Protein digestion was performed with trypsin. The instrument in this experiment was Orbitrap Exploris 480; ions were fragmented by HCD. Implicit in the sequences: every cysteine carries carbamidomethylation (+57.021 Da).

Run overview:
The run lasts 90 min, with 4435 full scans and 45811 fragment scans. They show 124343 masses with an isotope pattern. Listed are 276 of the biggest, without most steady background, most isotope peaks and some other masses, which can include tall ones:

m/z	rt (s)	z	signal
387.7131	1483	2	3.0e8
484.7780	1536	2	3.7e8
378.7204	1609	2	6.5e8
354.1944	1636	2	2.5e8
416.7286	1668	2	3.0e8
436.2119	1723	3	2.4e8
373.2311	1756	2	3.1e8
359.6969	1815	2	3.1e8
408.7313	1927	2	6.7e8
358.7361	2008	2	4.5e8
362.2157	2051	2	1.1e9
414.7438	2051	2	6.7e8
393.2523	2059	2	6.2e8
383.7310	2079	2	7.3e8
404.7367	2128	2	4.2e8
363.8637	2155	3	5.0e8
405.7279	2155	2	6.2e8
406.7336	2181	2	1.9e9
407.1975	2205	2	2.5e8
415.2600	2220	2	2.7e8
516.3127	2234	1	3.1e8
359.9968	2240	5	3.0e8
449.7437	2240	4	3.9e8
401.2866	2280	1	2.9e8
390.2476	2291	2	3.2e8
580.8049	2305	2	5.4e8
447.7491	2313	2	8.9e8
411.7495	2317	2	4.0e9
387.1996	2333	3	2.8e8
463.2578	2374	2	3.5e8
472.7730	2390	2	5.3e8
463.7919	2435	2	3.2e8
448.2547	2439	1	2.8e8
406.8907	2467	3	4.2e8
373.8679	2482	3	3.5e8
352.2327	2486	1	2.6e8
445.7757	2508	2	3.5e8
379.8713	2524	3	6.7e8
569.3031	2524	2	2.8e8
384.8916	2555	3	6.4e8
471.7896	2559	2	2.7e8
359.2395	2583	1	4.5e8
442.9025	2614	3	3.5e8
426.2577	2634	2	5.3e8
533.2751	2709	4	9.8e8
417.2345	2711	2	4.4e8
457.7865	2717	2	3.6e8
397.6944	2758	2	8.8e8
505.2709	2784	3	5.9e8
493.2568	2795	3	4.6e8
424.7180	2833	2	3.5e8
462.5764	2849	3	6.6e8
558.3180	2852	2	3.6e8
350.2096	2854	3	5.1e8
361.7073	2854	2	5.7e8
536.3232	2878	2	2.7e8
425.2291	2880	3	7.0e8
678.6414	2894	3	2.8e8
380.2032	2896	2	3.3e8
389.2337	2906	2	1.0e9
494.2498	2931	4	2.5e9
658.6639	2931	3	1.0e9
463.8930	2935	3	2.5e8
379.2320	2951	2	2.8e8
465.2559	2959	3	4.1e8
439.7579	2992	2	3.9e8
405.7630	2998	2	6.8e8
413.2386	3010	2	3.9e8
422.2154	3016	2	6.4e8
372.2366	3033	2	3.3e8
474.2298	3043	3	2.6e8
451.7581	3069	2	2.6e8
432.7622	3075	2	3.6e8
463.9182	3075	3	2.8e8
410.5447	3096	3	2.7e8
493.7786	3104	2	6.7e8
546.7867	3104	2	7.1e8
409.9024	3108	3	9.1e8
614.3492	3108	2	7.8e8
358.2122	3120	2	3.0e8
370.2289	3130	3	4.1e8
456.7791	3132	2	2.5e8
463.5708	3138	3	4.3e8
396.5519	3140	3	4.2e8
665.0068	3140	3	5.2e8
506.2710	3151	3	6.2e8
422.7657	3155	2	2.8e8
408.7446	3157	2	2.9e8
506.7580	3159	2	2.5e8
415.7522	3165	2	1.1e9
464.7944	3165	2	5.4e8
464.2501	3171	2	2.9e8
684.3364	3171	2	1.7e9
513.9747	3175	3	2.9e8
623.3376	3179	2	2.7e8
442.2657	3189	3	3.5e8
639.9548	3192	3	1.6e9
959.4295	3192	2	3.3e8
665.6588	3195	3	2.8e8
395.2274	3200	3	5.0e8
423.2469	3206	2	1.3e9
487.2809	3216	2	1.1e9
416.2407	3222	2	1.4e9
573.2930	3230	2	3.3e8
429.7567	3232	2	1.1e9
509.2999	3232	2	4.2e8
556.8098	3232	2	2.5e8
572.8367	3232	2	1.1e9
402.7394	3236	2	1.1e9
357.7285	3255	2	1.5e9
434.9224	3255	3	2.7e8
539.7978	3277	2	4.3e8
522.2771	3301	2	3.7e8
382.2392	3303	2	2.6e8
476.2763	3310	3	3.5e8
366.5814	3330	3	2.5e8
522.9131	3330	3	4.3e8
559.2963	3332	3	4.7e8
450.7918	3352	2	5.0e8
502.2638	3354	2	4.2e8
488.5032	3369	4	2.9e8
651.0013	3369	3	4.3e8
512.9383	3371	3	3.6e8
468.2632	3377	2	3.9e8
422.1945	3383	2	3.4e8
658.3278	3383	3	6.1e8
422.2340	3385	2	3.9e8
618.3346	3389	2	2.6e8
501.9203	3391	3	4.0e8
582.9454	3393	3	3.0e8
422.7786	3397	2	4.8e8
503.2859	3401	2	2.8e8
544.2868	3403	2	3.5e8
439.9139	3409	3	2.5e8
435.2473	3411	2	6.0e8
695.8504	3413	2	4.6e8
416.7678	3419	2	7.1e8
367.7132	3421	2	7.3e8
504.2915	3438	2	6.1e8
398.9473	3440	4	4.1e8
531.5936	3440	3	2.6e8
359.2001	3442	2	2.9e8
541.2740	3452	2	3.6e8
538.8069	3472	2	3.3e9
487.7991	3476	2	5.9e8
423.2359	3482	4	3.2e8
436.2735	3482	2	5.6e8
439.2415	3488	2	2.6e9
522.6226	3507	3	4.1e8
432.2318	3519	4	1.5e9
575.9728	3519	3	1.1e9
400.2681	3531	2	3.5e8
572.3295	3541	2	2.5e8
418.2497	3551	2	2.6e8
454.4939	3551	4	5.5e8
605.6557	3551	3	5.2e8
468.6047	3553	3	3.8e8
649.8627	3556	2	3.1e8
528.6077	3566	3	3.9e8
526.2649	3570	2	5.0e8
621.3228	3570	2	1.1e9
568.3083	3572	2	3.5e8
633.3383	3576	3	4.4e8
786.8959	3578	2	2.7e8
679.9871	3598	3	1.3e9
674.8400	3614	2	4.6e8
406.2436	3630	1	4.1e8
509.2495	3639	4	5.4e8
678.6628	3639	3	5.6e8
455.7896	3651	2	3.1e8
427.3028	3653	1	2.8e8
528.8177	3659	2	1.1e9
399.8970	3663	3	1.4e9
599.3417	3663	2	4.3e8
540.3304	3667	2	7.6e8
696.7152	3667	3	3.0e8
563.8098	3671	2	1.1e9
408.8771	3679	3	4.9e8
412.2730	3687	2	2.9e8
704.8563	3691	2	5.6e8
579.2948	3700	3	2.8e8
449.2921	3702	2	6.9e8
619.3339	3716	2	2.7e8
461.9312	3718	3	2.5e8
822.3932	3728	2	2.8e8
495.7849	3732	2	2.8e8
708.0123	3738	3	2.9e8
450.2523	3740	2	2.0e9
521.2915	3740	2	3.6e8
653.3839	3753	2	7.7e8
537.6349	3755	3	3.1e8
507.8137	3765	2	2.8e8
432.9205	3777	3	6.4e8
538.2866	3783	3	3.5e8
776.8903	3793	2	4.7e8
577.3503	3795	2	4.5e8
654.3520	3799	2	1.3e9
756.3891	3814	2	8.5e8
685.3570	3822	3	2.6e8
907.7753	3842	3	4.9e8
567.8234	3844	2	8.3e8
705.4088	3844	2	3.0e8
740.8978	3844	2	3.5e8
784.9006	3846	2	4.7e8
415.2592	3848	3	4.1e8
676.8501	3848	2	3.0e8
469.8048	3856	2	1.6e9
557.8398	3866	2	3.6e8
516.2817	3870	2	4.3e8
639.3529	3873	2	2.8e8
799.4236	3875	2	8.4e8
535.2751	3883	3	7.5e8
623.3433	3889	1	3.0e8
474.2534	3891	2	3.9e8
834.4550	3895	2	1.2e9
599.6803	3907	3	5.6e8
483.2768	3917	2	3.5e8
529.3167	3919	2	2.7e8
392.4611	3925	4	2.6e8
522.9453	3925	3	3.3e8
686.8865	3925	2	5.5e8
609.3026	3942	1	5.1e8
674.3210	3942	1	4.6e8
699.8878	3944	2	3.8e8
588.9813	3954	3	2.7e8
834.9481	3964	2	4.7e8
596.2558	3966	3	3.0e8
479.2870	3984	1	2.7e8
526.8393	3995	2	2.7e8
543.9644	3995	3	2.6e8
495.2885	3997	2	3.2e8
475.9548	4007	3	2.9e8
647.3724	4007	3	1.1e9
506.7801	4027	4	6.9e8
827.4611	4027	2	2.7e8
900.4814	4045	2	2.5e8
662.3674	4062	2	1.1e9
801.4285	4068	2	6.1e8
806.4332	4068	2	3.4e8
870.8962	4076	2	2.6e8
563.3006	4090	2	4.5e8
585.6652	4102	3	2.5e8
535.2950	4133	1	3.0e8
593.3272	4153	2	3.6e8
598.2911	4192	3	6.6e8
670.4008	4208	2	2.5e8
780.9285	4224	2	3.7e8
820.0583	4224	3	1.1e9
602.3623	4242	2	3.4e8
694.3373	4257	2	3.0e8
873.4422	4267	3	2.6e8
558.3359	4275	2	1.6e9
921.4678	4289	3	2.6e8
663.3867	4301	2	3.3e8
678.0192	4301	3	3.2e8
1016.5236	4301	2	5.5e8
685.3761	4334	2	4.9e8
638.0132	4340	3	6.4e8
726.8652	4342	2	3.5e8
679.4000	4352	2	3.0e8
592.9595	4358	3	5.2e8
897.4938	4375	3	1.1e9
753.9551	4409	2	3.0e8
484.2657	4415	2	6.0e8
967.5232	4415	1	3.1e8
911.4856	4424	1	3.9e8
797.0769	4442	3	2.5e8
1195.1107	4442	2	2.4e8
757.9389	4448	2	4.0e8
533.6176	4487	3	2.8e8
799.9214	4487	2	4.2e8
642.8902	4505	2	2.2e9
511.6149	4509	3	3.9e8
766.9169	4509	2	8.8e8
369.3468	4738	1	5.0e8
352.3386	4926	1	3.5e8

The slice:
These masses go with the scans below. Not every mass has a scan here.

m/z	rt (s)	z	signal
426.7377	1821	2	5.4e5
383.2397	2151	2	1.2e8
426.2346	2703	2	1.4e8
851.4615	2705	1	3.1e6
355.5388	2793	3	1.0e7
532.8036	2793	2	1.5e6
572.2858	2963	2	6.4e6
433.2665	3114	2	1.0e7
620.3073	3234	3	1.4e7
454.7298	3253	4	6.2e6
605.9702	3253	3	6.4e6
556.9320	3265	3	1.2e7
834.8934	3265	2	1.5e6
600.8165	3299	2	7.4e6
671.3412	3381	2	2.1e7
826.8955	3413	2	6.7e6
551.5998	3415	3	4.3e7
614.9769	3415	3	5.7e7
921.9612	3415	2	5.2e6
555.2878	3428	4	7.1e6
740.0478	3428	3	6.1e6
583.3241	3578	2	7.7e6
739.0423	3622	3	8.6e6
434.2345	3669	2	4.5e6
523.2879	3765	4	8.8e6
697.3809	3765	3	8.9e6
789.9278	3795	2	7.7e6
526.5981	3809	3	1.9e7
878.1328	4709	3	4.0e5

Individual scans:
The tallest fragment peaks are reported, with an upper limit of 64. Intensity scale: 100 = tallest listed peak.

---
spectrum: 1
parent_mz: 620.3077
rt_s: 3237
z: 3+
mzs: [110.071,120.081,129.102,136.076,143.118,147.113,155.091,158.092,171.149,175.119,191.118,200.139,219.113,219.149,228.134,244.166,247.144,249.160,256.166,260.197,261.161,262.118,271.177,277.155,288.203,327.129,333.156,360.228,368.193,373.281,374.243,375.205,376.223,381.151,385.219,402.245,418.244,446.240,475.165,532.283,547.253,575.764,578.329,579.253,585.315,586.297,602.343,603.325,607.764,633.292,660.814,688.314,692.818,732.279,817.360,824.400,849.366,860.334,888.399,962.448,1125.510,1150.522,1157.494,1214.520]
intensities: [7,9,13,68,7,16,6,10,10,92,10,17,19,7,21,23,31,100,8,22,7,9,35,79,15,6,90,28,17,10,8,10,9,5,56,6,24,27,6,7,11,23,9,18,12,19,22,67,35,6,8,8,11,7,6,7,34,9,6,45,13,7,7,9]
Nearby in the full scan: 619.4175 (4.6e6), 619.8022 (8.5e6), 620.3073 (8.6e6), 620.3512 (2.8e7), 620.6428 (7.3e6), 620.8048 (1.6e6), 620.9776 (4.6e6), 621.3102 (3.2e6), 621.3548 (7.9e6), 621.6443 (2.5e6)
Peak assignments:
mz,ion
175.119,y1
688.314,y5
817.360,y6
888.399,y7
1157.494,y10
579.253,y10++
1214.520,y11
607.764,y11++
692.818,y13++
277.155,b2
376.223,b3
158.092,y1-NH3
824.400,y7-CH4SO
547.253,y10-CH4SO++
1150.522,y11-CH4SO
575.764,y11-CH4SO++
660.814,y13-CH4SO++
249.160,a2
228.134,internal GIG
256.166,internal VVG
327.129,internal GPGD
110.071,Imm-H
136.076,Imm-Y
Top candidate: IYVVGIGPGDAEHM[Oxidation]TQR
How sure: confident

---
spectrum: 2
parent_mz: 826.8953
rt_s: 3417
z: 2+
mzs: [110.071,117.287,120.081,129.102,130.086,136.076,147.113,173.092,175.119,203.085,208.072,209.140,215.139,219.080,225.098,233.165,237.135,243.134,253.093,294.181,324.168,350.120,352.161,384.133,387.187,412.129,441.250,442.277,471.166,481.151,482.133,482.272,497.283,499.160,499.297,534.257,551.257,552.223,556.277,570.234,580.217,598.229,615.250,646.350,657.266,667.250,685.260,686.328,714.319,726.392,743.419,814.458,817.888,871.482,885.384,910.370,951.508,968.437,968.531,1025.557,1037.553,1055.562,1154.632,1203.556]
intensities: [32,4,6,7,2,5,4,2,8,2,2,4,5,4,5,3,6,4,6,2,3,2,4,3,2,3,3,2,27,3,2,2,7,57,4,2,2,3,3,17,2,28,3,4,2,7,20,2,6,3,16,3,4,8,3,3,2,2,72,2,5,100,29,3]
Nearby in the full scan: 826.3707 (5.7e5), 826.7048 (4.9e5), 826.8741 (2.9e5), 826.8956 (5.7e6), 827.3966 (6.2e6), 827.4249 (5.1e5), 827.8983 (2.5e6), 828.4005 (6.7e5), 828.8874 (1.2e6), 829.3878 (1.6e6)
Peak assignments:
mz,ion
175.119,y1
442.277,y4
499.297,y5
743.419,y7
814.458,y8
871.482,y9
968.531,y10
1055.562,y11
1154.632,y12
646.350,y13++
499.160,b4
598.229,b5
685.260,b6
910.370,b9
482.272,y5-NH3
726.392,y7-NH3
951.508,y10-NH3
1037.553,y11-H2O
481.151,b4-H2O
580.217,b5-H2O
667.250,b6-H2O
219.080,a2
471.166,a4
570.234,a5
657.266,a6
817.888,prec-H2O++
209.140,internal HV-CO
225.098,internal DH-CO
237.135,internal HV
253.093,internal DH
324.168,internal HVS
352.161,internal DHV
384.133,internal MDH
110.071,Imm-H
120.081,Imm-F
Top candidate: DMDHVSPGAPFGPGIR
How sure: confident

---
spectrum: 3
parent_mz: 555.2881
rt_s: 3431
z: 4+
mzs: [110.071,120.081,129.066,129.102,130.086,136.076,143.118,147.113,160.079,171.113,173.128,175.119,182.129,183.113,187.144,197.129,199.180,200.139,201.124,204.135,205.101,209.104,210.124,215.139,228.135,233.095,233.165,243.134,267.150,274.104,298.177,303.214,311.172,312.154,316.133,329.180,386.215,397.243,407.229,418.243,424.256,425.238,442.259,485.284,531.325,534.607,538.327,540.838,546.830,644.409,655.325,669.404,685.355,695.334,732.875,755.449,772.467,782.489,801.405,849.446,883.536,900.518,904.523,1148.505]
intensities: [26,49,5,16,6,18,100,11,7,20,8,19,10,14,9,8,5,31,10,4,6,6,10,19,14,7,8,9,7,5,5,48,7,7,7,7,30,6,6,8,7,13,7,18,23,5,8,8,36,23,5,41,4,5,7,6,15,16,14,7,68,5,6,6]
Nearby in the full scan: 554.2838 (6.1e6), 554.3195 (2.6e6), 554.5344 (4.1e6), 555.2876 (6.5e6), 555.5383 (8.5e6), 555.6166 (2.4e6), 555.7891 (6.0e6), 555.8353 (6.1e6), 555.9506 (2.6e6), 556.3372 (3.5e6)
Peak assignments:
mz,ion
175.119,y1
303.214,y2
418.243,y3
531.325,y4
644.409,y5
772.467,y6
900.518,y7
732.875,y12++
801.405,y13++
534.607,y13+++
171.113,b2
143.118,a2
110.071,Imm-H
136.076,Imm-Y
Top candidate: GLMTTIHAYTNDQQILDKR
How sure: confident

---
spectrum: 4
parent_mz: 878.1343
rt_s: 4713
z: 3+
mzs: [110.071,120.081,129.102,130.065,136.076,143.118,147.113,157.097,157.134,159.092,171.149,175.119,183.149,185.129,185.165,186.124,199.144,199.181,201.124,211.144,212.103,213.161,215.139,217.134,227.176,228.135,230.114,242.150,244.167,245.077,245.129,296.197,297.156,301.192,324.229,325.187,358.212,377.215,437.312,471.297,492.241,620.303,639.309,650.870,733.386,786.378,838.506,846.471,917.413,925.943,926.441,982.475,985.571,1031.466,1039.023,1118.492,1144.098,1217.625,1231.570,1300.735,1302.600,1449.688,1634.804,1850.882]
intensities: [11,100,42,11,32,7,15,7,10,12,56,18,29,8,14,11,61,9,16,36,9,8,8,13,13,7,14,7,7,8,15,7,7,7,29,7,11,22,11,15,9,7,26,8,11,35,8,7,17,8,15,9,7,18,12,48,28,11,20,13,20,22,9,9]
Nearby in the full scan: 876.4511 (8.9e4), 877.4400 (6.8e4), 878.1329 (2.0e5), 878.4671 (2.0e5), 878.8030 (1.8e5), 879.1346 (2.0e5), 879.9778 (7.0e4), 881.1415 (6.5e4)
Peak assignments:
mz,ion
175.119,y1
377.215,y3
492.241,y4
639.309,y5
786.378,y6
917.413,y7
1031.466,y8
1118.492,y9
1231.570,y10
1302.600,y11
1449.688,y12
1634.804,y14
1850.882,y16
925.943,y16++
982.475,y17++
1039.023,y18++
1144.098,y20++
1217.625,y21++
199.144,b2
171.149,a2
157.134,internal AI-CO
183.149,internal PL-CO
185.129,internal AI
186.124,internal GK
199.181,internal LL-CO
201.124,internal LS
211.144,internal PL
217.134,internal FP-CO
227.176,internal LL
245.129,internal FP
324.229,internal PLL
358.212,internal FPL
437.312,internal PLLL
471.297,internal FPLL
120.081,Imm-F
926.441,y16++ 13C
Top candidate: VVFPLLLSEGKFAISNMFFDTTR
How sure: confident

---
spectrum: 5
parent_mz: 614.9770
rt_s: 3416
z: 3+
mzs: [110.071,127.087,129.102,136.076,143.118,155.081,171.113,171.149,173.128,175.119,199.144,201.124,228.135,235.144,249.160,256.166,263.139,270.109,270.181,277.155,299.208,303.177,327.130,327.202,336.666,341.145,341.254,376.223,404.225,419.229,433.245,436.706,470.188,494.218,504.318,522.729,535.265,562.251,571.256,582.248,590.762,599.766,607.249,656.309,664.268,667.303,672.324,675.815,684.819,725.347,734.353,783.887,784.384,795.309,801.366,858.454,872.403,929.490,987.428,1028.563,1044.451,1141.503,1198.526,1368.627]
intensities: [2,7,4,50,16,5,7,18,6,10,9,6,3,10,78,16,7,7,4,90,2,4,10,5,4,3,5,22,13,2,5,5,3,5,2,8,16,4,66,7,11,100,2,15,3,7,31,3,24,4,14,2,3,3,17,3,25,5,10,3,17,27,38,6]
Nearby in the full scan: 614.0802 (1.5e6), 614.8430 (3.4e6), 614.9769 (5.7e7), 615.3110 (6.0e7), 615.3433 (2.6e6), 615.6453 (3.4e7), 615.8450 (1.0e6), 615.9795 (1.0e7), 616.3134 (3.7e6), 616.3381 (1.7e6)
Relative to scan 1, this peptide measures about 15.99 Da lighter. Shared peaks include scan 1's b2, b3 and y1. Moved by the same mass, divided by the ion's charge: scan 1's y5 to 672.324, y6 to 801.366, y7 to 872.403, y10 to 1141.503, y10++ to 571.256.
Peak assignments:
mz,ion
175.119,y1
303.177,y2
404.225,y3
535.265,y4
672.324,y5
336.666,y5++
801.366,y6
872.403,y7
436.706,y7++
987.428,y8
494.218,y8++
1044.451,y9
522.729,y9++
1141.503,y10
571.256,y10++
1198.526,y11
599.766,y11++
656.309,y12++
1368.627,y13
684.819,y13++
734.353,y14++
783.887,y15++
277.155,b2
376.223,b3
562.251,y10-H2O++
590.762,y11-H2O++
675.815,y13-H2O++
725.347,y14-H2O++
249.160,a2
127.087,internal GP-CO
143.118,internal GI-CO
155.081,internal GP
171.113,internal GI
171.149,internal VV-CO
199.144,internal VV
228.135,internal GIG
235.144,internal YV-CO
256.166,internal VVG
263.139,internal YV
270.109,internal PGD
270.181,internal VGI
327.130,internal GPGD
327.202,internal VGIG
341.145,internal PGDA
419.229,internal YVVG
470.188,internal PGDAE
607.249,internal PGDAEH
110.071,Imm-H
136.076,Imm-Y
784.384,y15++ 13C
Top candidate: IYVVGIGPGDAEHMTQR
How sure: confident

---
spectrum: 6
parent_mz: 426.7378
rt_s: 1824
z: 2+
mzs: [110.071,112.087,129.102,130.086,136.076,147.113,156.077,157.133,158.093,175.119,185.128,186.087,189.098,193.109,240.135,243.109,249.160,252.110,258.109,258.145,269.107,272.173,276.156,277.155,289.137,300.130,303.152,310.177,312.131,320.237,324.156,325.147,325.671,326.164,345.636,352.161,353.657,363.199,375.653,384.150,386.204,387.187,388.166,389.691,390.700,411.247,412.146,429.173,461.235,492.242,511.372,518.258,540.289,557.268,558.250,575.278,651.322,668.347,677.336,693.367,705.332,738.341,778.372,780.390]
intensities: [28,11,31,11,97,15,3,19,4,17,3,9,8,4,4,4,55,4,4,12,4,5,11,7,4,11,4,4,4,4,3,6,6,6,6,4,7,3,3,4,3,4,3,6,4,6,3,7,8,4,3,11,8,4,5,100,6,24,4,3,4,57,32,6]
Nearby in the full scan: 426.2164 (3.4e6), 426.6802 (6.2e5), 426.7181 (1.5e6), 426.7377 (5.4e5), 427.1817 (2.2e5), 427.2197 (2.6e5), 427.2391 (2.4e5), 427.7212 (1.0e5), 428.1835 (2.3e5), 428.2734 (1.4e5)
Peak assignments:
mz,ion
175.119,y1
411.247,y3
540.289,y4
668.347,y5
185.128,b2
158.093,y1-NH3
651.322,y5-NH3
325.671,y5-H2O++
326.164,y5-NH3++
157.133,a2
110.071,Imm-H
112.087,Imm-R-NH3
Top candidate: AIQEHVR
How sure: probable

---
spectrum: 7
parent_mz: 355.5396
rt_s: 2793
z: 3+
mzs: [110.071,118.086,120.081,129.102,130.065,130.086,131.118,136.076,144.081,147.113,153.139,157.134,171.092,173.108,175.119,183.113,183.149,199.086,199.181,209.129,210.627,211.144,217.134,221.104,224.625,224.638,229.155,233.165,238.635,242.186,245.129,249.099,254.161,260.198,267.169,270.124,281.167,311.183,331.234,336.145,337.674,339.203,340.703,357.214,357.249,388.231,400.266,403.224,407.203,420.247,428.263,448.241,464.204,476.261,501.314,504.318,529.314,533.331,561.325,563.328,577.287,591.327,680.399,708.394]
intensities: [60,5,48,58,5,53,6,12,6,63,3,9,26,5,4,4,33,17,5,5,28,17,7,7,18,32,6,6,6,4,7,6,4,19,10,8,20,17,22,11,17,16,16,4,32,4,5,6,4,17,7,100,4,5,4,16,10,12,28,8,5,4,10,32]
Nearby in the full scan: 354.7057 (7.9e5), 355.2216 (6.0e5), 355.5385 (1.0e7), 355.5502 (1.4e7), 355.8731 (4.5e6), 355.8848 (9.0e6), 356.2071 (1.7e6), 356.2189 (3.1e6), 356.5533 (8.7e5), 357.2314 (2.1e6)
Peak assignments:
mz,ion
357.214,y3
254.161,b2
311.183,b3
448.241,b4
224.625,b4++
561.325,b5
281.167,b5++
708.394,b6
403.224,b7++
339.203,y3-H2O
420.247,a4
533.331,a5
680.399,a6
110.071,Imm-H
120.081,Imm-F
Top candidate: RPGHIFPLQ
How sure: probable

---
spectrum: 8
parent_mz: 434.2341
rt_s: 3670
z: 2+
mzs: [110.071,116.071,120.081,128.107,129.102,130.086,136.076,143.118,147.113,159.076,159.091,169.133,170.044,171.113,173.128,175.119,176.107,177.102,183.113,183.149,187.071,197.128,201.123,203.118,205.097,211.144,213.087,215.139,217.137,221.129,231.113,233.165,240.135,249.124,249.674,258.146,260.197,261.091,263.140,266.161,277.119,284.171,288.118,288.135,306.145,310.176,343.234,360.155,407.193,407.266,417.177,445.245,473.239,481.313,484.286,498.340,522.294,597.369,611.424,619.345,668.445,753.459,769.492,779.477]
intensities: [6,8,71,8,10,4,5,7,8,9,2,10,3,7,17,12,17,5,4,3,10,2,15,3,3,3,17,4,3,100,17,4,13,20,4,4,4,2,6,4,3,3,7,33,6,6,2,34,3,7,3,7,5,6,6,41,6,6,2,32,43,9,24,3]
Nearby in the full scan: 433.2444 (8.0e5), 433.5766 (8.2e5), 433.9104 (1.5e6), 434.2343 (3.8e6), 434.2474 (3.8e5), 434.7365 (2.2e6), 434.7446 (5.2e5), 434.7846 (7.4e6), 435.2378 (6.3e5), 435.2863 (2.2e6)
Peak assignments:
mz,ion
147.113,y1
260.197,y2
407.266,y3
522.294,y4
619.345,y5
310.176,y5++
249.124,b2
129.102,y1-H2O
130.086,y1-NH3
231.113,b2-H2O
221.129,a2
360.155,internal FPD
473.239,internal PDFI
120.081,Imm-F
Top candidate: TFPDFIK
How sure: probable

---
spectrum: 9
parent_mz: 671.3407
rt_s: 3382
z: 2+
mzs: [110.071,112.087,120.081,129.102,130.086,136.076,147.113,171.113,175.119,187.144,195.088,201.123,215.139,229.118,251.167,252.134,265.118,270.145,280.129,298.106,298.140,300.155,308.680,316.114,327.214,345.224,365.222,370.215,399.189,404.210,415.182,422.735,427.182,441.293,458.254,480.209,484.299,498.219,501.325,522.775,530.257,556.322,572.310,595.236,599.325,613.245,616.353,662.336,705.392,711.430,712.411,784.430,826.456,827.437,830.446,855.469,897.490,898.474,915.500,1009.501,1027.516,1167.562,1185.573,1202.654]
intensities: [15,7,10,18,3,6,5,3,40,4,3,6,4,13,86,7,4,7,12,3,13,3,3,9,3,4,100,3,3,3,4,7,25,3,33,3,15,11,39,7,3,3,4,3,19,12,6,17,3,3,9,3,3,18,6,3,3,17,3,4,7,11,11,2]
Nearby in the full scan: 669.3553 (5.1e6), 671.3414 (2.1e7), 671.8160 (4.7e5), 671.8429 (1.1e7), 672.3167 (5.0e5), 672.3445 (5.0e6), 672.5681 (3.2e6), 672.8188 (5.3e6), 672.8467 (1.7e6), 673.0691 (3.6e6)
Peak assignments: -
Top candidate: no peptide assigned

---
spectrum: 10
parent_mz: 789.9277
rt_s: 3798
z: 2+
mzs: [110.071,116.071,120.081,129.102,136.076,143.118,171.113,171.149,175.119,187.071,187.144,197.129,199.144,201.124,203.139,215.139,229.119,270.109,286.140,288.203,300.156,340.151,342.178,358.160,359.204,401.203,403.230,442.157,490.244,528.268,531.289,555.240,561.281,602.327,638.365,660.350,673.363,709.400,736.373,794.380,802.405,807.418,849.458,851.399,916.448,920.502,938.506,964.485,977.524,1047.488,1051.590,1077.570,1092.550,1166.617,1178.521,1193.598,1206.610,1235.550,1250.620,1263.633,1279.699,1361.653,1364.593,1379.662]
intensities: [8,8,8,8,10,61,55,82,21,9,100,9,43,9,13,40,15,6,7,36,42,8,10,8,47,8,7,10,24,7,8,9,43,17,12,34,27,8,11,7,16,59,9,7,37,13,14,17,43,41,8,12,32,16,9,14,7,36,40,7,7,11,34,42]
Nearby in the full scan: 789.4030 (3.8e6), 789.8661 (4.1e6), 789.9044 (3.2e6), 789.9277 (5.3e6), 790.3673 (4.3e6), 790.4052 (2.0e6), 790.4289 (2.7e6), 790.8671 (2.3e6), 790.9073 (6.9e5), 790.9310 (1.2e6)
Peak assignments:
mz,ion
203.139,y2
638.365,y6
709.400,y7
938.506,y9
1051.590,y10
1166.617,y11
1279.699,y12
171.113,b2
300.156,b3
528.268,b5
1206.610,b11
1263.633,b12
920.502,y9-H2O
143.118,a2
110.071,Imm-H
Top candidate: AVEIDLTQAHQGILA
How sure: confident

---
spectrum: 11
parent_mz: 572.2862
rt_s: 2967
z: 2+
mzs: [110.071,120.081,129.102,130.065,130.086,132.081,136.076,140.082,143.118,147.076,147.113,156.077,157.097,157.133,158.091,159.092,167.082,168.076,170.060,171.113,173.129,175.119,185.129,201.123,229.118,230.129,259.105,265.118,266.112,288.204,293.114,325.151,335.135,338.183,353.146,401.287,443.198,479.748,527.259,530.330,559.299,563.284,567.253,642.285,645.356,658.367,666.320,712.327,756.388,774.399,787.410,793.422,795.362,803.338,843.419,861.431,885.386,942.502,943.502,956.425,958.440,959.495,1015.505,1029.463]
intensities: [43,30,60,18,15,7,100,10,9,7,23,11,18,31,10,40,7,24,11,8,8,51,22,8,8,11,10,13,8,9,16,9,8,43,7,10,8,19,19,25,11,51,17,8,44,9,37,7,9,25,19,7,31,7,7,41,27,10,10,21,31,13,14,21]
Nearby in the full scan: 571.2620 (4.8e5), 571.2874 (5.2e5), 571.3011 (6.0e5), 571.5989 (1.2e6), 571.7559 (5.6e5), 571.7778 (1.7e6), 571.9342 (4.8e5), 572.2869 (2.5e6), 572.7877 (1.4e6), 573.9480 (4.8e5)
Peak assignments:
mz,ion
175.119,y1
288.204,y2
401.287,y3
530.330,y4
645.356,y5
774.399,y6
861.431,y7
479.748,y8++
1015.505,y9
756.388,y6-H2O
843.419,y7-H2O
168.076,b2-H2O
266.112,b3-NH3
353.146,b4-NH3
158.091,a2
563.284,prec-H2O++
Top candidate: QGPSEDELLR
How sure: confident
Probable second peptide in the scan: LAYEVNDYR/2 at m/z 571.78, with b2 185.129, y2 338.183, y4 567.253, y5 666.320, y6 795.362, y8 1029.463

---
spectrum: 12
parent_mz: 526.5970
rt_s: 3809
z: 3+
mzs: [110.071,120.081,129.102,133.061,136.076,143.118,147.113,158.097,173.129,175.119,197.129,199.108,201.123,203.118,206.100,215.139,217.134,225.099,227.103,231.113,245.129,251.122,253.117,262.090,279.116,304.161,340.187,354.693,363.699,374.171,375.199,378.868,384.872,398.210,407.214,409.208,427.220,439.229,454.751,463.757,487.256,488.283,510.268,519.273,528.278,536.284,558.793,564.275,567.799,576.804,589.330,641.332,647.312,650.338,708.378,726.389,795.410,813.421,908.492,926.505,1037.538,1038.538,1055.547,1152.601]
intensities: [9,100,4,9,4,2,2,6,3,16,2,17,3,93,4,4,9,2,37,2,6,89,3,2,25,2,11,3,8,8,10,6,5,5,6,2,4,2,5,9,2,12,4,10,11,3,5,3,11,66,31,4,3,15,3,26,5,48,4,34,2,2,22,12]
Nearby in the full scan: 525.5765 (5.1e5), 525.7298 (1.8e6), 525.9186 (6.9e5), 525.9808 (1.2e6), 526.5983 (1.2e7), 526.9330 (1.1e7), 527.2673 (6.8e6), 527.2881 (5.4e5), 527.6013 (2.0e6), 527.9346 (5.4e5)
Peak assignments:
mz,ion
175.119,y1
304.161,y2
375.199,y3
488.283,y4
589.330,y5
726.389,y6
363.699,y6++
813.421,y7
407.214,y7++
926.505,y8
463.757,y8++
1055.547,y9
528.278,y9++
1152.601,y10
576.804,y10++
384.872,y10+++
650.338,y11++
279.116,b2
708.378,y6-H2O
354.693,y6-H2O++
795.410,y7-H2O
398.210,y7-H2O++
908.492,y8-H2O
454.751,y8-H2O++
1037.538,y9-H2O
519.273,y9-H2O++
567.799,y10-H2O++
641.332,y11-H2O++
251.122,a2
173.129,internal LS-CO
197.129,internal TI-H2O
199.108,internal PE-CO
201.123,internal LS
215.139,internal TI
217.134,internal FP-CO
225.099,internal SH
227.103,internal PE
245.129,internal FP
340.187,internal PEL
374.171,internal FPE
427.220,internal PELS
439.229,internal LSHT
487.256,internal FPEL
564.275,internal PELSH
110.071,Imm-H
120.081,Imm-F
1038.538,y9-H2O 13C
Top candidate: FMFPELSHTIAER
How sure: confident

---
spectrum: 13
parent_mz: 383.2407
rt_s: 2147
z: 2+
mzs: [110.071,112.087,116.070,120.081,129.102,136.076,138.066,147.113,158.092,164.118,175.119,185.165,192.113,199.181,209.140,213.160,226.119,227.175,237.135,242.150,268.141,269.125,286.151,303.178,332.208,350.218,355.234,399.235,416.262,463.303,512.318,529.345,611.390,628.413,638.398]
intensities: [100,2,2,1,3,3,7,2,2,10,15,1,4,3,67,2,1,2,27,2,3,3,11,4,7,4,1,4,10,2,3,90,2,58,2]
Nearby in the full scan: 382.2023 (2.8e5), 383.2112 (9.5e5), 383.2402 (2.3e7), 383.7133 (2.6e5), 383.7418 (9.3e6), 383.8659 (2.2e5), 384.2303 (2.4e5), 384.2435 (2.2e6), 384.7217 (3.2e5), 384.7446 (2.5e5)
Peak assignments: -
Top candidate: unknown

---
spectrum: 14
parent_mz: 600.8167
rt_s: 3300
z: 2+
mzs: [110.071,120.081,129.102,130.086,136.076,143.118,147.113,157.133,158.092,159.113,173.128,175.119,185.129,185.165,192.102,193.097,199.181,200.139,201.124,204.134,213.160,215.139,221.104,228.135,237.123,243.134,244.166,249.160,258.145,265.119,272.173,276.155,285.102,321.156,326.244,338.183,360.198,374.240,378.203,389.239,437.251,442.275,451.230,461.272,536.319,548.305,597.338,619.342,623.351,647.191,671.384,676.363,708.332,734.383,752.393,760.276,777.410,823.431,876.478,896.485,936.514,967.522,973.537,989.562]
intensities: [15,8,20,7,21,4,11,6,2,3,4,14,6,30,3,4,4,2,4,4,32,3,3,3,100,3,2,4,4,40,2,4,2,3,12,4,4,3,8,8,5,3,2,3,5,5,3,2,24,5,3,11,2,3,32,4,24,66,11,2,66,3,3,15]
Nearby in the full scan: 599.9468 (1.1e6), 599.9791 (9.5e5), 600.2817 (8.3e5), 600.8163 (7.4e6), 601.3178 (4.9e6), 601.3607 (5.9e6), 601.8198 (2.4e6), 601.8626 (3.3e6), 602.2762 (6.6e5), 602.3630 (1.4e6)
Peak assignments:
mz,ion
175.119,y1
338.183,y2
437.251,y3
536.319,y4
623.351,y5
752.393,y6
823.431,y7
936.514,y8
265.119,b2
378.203,b3
158.092,y1-NH3
321.156,y2-NH3
734.383,y6-H2O
237.123,a2
157.133,internal LA-CO
185.129,internal LA
136.076,Imm-Y
Top candidate: TYLAESVVYR
How sure: confident

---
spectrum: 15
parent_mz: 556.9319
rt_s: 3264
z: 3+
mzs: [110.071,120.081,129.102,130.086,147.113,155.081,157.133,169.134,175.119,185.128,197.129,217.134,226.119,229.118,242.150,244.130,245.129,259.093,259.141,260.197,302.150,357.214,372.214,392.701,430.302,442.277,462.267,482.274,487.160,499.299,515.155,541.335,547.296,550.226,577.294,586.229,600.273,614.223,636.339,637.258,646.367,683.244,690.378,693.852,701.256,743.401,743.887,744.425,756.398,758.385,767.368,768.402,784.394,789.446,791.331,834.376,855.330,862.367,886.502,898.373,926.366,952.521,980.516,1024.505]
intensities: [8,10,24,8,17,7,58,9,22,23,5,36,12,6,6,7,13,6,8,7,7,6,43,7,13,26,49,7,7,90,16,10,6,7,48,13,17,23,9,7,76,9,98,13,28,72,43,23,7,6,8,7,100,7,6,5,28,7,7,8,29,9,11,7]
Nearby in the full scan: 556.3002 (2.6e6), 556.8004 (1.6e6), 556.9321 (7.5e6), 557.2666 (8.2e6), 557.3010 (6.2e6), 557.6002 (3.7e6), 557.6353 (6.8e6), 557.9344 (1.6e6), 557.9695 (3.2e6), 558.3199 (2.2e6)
Relative to scan 2, the neutral mass is about 16.00 Da heavier. The peaks in common include that scan's y1, y4 and y5. Moved by the same mass: scan 2's b4 to 515.155, b5 to 614.223, b6 to 701.256, b9 to 926.366.
Peak assignments:
mz,ion
175.119,y1
442.277,y4
499.299,y5
646.367,y6
372.214,y7++
515.155,b4
614.223,b5
701.256,b6
855.330,b8
926.366,b9
482.274,y5-NH3
550.226,b5-CH4SO
637.258,b6-CH4SO
683.244,b6-H2O
791.331,b8-CH4SO
862.367,b9-CH4SO
487.160,a4
586.229,a5
898.373,a9
226.119,internal PGA
302.150,internal PFG
110.071,Imm-H
120.081,Imm-F
Top candidate: DM[Oxidation]DHVSPGAPFGPGIR
How sure: confident
Probable second peptide in the scan: AIVDRDNPVIDSVTR/3 at m/z 557.30, with b2 185.128, y4 462.267, y5 577.294, y6 690.378, b7 784.394, y7 789.446, y8 886.502, b9 980.516

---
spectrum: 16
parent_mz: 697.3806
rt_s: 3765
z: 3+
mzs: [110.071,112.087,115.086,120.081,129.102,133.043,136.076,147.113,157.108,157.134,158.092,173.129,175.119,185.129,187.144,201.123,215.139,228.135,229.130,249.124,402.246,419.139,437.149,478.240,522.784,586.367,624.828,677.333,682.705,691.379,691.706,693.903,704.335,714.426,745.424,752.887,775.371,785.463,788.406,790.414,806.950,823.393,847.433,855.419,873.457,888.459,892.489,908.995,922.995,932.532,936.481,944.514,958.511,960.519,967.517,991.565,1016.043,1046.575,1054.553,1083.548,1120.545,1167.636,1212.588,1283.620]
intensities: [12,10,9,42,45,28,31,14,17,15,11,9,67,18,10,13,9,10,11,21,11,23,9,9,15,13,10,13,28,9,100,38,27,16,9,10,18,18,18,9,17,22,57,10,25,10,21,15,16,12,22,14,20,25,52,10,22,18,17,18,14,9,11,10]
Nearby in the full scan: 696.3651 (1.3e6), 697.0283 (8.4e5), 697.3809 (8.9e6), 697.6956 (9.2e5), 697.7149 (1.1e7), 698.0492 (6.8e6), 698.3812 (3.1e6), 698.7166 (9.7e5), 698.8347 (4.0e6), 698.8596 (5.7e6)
Peak assignments:
mz,ion
175.119,y1
402.246,y4
586.367,y6
714.426,y7
785.463,y8
932.532,y9
1046.575,y10
693.903,y13++
806.950,y15++
967.517,y18++
478.240,b4
704.335,b6
775.371,b7
888.459,b8
522.784,b9++
752.887,b13++
788.406,b14++
873.457,b16++
922.995,b17++
958.511,b18++
157.108,y1-H2O
158.092,y1-NH3
229.130,y2-NH3
691.379,prec-H2O+++
691.706,prec-NH3+++
157.134,internal AI-CO
185.129,internal AI
228.135,internal GVA
112.087,Imm-R-NH3
120.081,Imm-F
136.076,Imm-Y
Top candidate: RGYTPEAIRNFAQAIGVAR
How sure: confident

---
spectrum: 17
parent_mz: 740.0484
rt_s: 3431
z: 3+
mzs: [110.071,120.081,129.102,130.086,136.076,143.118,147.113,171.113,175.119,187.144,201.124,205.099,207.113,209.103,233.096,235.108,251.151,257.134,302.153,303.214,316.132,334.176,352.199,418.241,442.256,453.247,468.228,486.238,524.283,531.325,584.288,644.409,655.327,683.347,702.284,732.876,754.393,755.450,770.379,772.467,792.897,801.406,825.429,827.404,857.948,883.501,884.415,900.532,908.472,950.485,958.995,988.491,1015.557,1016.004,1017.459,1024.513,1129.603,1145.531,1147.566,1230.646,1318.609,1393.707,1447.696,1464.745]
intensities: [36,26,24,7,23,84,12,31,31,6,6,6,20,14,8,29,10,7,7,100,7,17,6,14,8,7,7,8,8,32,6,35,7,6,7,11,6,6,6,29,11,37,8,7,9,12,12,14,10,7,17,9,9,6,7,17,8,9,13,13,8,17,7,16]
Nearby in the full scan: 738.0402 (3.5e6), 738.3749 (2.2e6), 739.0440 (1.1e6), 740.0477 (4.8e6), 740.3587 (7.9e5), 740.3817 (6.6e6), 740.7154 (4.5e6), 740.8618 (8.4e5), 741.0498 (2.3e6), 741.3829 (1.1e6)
The same neutral mass as scan 3, in a different charge state and at about the same time. Recurring here: scan 3's y2, y3, y4, y5, y6, y7, y12++ and y13++.
Peak assignments:
mz,ion
175.119,y1
303.214,y2
418.241,y3
531.325,y4
644.409,y5
772.467,y6
900.532,y7
1015.557,y8
1129.603,y9
1230.646,y10
1393.707,y11
1464.745,y12
732.876,y12++
801.406,y13++
857.948,y14++
908.472,y15++
958.995,y16++
1024.513,y17++
683.347,y17+++
171.113,b2
302.153,b3
754.393,b7
825.429,b8
988.491,b9
1318.609,b12
883.501,y7-NH3
442.256,y7-NH3++
792.897,y13-NH3++
950.485,y16-NH3++
1016.004,y17-NH3++
486.238,b5-H2O
143.118,a2
205.099,internal MT-CO
207.113,internal AY-CO
209.103,internal HA
233.096,internal MT
235.108,internal AY
251.151,internal IH
352.199,internal TIH
453.247,internal TTIH
110.071,Imm-H
136.076,Imm-Y
Top candidate: GLMTTIHAYTNDQQILDKR
How sure: confident

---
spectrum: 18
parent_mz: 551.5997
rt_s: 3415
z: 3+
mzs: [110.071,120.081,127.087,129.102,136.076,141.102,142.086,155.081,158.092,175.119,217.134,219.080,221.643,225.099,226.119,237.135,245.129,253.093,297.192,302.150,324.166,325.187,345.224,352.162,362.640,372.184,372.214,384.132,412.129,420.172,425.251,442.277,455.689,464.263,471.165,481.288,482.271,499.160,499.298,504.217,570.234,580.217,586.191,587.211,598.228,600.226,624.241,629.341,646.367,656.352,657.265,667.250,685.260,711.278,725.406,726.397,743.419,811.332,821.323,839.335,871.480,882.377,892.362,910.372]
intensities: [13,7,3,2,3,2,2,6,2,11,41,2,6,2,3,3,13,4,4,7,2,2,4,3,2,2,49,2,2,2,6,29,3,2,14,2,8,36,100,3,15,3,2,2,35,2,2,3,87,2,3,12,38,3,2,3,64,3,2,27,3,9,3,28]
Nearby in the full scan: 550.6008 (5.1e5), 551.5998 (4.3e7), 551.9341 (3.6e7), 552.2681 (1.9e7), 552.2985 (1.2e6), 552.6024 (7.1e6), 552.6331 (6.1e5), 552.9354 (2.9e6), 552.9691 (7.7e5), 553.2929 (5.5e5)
Same neutral mass as scan 2, in a different charge state and at about the same time. Recurring here: scan 2's b5, b6, b9, y1, y4, y5, y7 and y9.
Peak assignments:
mz,ion
175.119,y1
345.224,y3
442.277,y4
221.643,y4++
499.298,y5
646.367,y6
743.419,y7
372.214,y7++
871.480,y9
499.160,b4
598.228,b5
685.260,b6
839.335,b8
420.172,b8++
910.372,b9
455.689,b9++
504.217,b10++
158.092,y1-NH3
425.251,y4-NH3
482.271,y5-NH3
629.341,y6-NH3
726.397,y7-NH3
580.217,b5-H2O
667.250,b6-H2O
821.323,b8-H2O
892.362,b9-H2O
219.080,a2
471.165,a4
570.234,a5
657.265,a6
882.377,a9
127.087,internal PG-CO
155.081,internal PG
217.134,internal PF-CO
225.099,internal DH-CO
226.119,internal PGA
237.135,internal HV
245.129,internal PF
253.093,internal DH
302.150,internal PFG
324.166,internal HVS
325.187,internal GPGI
352.162,internal DHV
384.132,internal MDH
110.071,Imm-H
120.081,Imm-F
Top candidate: DMDHVSPGAPFGPGIR
How sure: confident

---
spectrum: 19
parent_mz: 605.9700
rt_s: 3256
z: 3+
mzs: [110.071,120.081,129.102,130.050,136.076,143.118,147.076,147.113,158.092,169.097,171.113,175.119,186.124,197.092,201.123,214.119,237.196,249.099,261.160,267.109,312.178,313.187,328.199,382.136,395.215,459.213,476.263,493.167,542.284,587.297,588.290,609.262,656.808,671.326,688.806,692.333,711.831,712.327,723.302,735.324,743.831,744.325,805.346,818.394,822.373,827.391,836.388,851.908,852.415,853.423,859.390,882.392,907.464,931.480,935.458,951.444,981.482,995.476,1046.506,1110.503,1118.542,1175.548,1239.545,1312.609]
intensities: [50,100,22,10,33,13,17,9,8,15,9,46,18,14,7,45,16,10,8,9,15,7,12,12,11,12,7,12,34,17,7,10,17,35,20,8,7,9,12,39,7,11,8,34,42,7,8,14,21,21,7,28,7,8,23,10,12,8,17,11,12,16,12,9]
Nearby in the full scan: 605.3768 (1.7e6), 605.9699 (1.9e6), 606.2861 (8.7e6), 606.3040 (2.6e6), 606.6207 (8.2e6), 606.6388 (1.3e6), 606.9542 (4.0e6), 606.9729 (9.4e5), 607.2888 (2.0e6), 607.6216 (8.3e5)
Peak assignments:
mz,ion
175.119,y1
981.482,y8
1118.542,y9
656.808,y11++
692.333,y12++
851.908,y15++
171.113,b2
158.092,y1-NH3
588.290,y5-H2O
143.118,a2
110.071,Imm-H
120.081,Imm-F
136.076,Imm-Y
852.415,y15++ 13C
Top candidate: IGYVAGHHDFIQAMTR
How sure: probable
Probable second peptide in the scan: VNVQHEDIFEFM[Oxidation]HR/3 at m/z 606.29, with b2 214.119, y2 312.178, b3 313.187, y3 459.213, y5 735.324, b7 822.373, y6 882.392, b8 935.458, y7 995.476, y8 1110.503, y9 1239.545

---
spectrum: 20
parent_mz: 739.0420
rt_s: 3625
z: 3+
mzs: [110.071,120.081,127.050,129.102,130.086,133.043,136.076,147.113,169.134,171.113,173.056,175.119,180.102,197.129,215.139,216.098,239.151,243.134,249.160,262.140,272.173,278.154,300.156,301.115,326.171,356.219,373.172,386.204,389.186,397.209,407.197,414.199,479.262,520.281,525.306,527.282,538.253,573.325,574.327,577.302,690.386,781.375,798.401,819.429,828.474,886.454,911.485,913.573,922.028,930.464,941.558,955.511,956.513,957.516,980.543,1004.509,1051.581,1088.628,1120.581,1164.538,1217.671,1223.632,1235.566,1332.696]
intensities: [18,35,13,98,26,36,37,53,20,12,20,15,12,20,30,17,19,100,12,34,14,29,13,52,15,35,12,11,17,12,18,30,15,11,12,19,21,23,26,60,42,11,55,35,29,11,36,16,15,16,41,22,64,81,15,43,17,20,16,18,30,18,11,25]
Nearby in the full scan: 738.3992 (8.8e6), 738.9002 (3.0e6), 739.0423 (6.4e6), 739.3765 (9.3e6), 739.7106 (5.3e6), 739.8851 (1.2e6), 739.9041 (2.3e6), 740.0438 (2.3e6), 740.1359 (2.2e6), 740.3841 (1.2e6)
Peak assignments:
mz,ion
147.113,y1
278.154,y2
407.197,y3
520.281,y4
577.302,y5
690.386,y6
819.429,y7
1004.509,y9
1164.538,y10
1235.566,y11
173.056,b2
301.115,b3
414.199,b4
527.282,b5
980.543,b9
1051.581,b10
129.102,y1-H2O
130.086,y1-NH3
389.186,y3-H2O
930.464,y8-NH3
386.204,a4
300.156,internal VEA
326.171,internal PVE
397.209,internal PVEA
133.043,Imm-C(cam)
Top candidate: GDQILKPVEACGQEIGLEMK
How sure: confident

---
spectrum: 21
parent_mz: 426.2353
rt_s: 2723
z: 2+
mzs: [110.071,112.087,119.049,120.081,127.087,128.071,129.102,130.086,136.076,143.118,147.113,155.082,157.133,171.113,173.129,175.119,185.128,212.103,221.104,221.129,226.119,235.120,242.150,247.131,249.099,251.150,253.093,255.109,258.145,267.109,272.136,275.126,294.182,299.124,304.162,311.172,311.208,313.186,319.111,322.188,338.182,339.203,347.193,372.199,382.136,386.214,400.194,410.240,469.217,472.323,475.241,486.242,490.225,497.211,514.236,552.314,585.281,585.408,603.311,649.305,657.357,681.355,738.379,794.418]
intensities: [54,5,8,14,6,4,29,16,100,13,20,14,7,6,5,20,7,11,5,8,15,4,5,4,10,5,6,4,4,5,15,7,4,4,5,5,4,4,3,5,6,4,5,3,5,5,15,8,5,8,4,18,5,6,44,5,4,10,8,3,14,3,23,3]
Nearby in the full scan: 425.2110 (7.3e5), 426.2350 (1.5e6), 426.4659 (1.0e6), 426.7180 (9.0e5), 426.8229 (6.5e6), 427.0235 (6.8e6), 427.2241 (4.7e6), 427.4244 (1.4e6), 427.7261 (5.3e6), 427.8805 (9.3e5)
Peak assignments:
mz,ion
175.119,y1
338.182,y2
552.314,y4
681.355,y5
738.379,y6
171.113,b2
143.118,a2
112.087,Imm-R-NH3
136.076,Imm-Y
Top candidate: IGETIYR
How sure: probable
Probable second peptide in the scan: RDQNYPGAIAIHHPNVAEK/5 at m/z 426.82, with y1 147.113, b2 272.136, y3 347.193, b3 400.194, b4 514.236, y6 657.357, y7 794.418

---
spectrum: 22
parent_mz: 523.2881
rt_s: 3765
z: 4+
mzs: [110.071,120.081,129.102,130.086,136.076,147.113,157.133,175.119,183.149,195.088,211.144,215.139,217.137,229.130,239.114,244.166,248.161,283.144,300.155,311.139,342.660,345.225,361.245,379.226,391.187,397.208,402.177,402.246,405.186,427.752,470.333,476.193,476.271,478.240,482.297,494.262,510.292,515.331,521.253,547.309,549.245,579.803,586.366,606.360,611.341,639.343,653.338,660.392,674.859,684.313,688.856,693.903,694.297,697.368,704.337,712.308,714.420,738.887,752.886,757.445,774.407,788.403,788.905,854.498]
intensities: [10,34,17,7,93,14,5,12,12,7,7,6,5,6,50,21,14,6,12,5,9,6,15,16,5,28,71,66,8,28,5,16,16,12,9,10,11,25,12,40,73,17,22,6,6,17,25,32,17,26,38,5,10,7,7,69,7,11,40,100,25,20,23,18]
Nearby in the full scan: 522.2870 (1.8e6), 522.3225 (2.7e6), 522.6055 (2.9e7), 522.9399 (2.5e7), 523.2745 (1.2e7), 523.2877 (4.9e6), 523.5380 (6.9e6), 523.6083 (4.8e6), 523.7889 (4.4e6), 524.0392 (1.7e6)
Same neutral mass as scan 16, at another charge and at about the same time. The peaks in common include that scan's b6, b13++, b14++, y1, y4, y6, y7 and y13++.
Peak assignments:
mz,ion
175.119,y1
345.225,y3
402.246,y4
515.331,y5
586.366,y6
714.420,y7
693.903,y13++
478.240,b4
704.337,b6
579.803,b10++
653.338,b11++
688.856,b12++
752.886,b13++
788.403,b14++
639.343,b18+++
229.130,y2-NH3
120.081,Imm-F
136.076,Imm-Y
788.905,b14++ 13C
Top candidate: RGYTPEAIRNFAQAIGVAR
How sure: confident
Probable second peptide in the scan: THYFYPPLADLTK/3 at m/z 522.61, with y1 147.113, b2 239.114, y2 248.161, y3 361.245, b3 402.177, y4 476.271, y5 547.309, b4 549.245, y6 660.392, b5 712.308, y7 757.445, y8 854.498

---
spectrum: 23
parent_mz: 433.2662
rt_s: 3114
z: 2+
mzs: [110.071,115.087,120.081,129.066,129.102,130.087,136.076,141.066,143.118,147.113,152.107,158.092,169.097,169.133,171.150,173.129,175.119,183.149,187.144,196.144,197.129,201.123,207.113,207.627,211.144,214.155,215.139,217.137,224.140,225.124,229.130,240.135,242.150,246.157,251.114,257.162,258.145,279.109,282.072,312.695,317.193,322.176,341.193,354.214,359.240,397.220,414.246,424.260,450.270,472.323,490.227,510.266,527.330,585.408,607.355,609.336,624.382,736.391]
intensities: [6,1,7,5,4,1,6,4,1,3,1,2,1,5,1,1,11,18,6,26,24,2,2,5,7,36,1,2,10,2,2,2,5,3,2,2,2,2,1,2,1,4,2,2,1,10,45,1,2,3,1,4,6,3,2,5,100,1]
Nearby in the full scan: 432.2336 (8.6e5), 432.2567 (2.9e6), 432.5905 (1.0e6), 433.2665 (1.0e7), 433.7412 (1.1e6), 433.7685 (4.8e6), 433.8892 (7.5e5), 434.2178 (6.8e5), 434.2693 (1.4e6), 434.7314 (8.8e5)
Peak assignments:
mz,ion
175.119,y1
246.157,y2
317.193,y3
414.246,y4
207.627,y4++
527.330,y5
624.382,y6
312.695,y6++
242.150,b2
158.092,y1-NH3
229.130,y2-NH3
397.220,y4-NH3
607.355,y6-NH3
224.140,b2-H2O
225.124,b2-NH3
322.176,b3-NH3
214.155,a2
424.260,prec-H2O++
169.097,internal PA
183.149,internal LP-CO
211.144,internal LP
240.135,internal PAA
450.270,internal PLPAA
Top candidate: QLPLPAAR
How sure: confident

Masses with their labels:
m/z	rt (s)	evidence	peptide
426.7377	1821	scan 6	AIQEHVR
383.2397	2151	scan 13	unknown
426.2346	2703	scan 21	IGETIYR
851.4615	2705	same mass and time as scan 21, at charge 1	IGETIYR
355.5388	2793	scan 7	RPGHIFPLQ
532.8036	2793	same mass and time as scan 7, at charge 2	RPGHIFPLQ
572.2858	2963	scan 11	QGPSEDELLR
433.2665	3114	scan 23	QLPLPAAR
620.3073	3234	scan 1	IYVVGIGPGDAEHM[Oxidation]TQR
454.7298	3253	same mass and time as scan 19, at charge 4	IGYVAGHHDFIQAMTR
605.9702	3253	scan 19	IGYVAGHHDFIQAMTR
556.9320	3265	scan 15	DM[Oxidation]DHVSPGAPFGPGIR
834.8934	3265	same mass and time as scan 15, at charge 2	DM[Oxidation]DHVSPGAPFGPGIR
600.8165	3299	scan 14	TYLAESVVYR
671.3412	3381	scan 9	unknown
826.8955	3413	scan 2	DMDHVSPGAPFGPGIR
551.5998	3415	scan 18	DMDHVSPGAPFGPGIR
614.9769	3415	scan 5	IYVVGIGPGDAEHMTQR
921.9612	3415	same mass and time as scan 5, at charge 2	IYVVGIGPGDAEHMTQR
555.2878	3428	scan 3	GLMTTIHAYTNDQQILDKR
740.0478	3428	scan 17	GLMTTIHAYTNDQQILDKR
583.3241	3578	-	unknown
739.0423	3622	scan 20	GDQILKPVEACGQEIGLEMK
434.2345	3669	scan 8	TFPDFIK
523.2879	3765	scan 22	RGYTPEAIRNFAQAIGVAR
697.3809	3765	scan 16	RGYTPEAIRNFAQAIGVAR
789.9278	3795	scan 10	AVEIDLTQAHQGILA
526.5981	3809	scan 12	FMFPELSHTIAER
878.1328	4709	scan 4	VVFPLLLSEGKFAISNMFFDTTR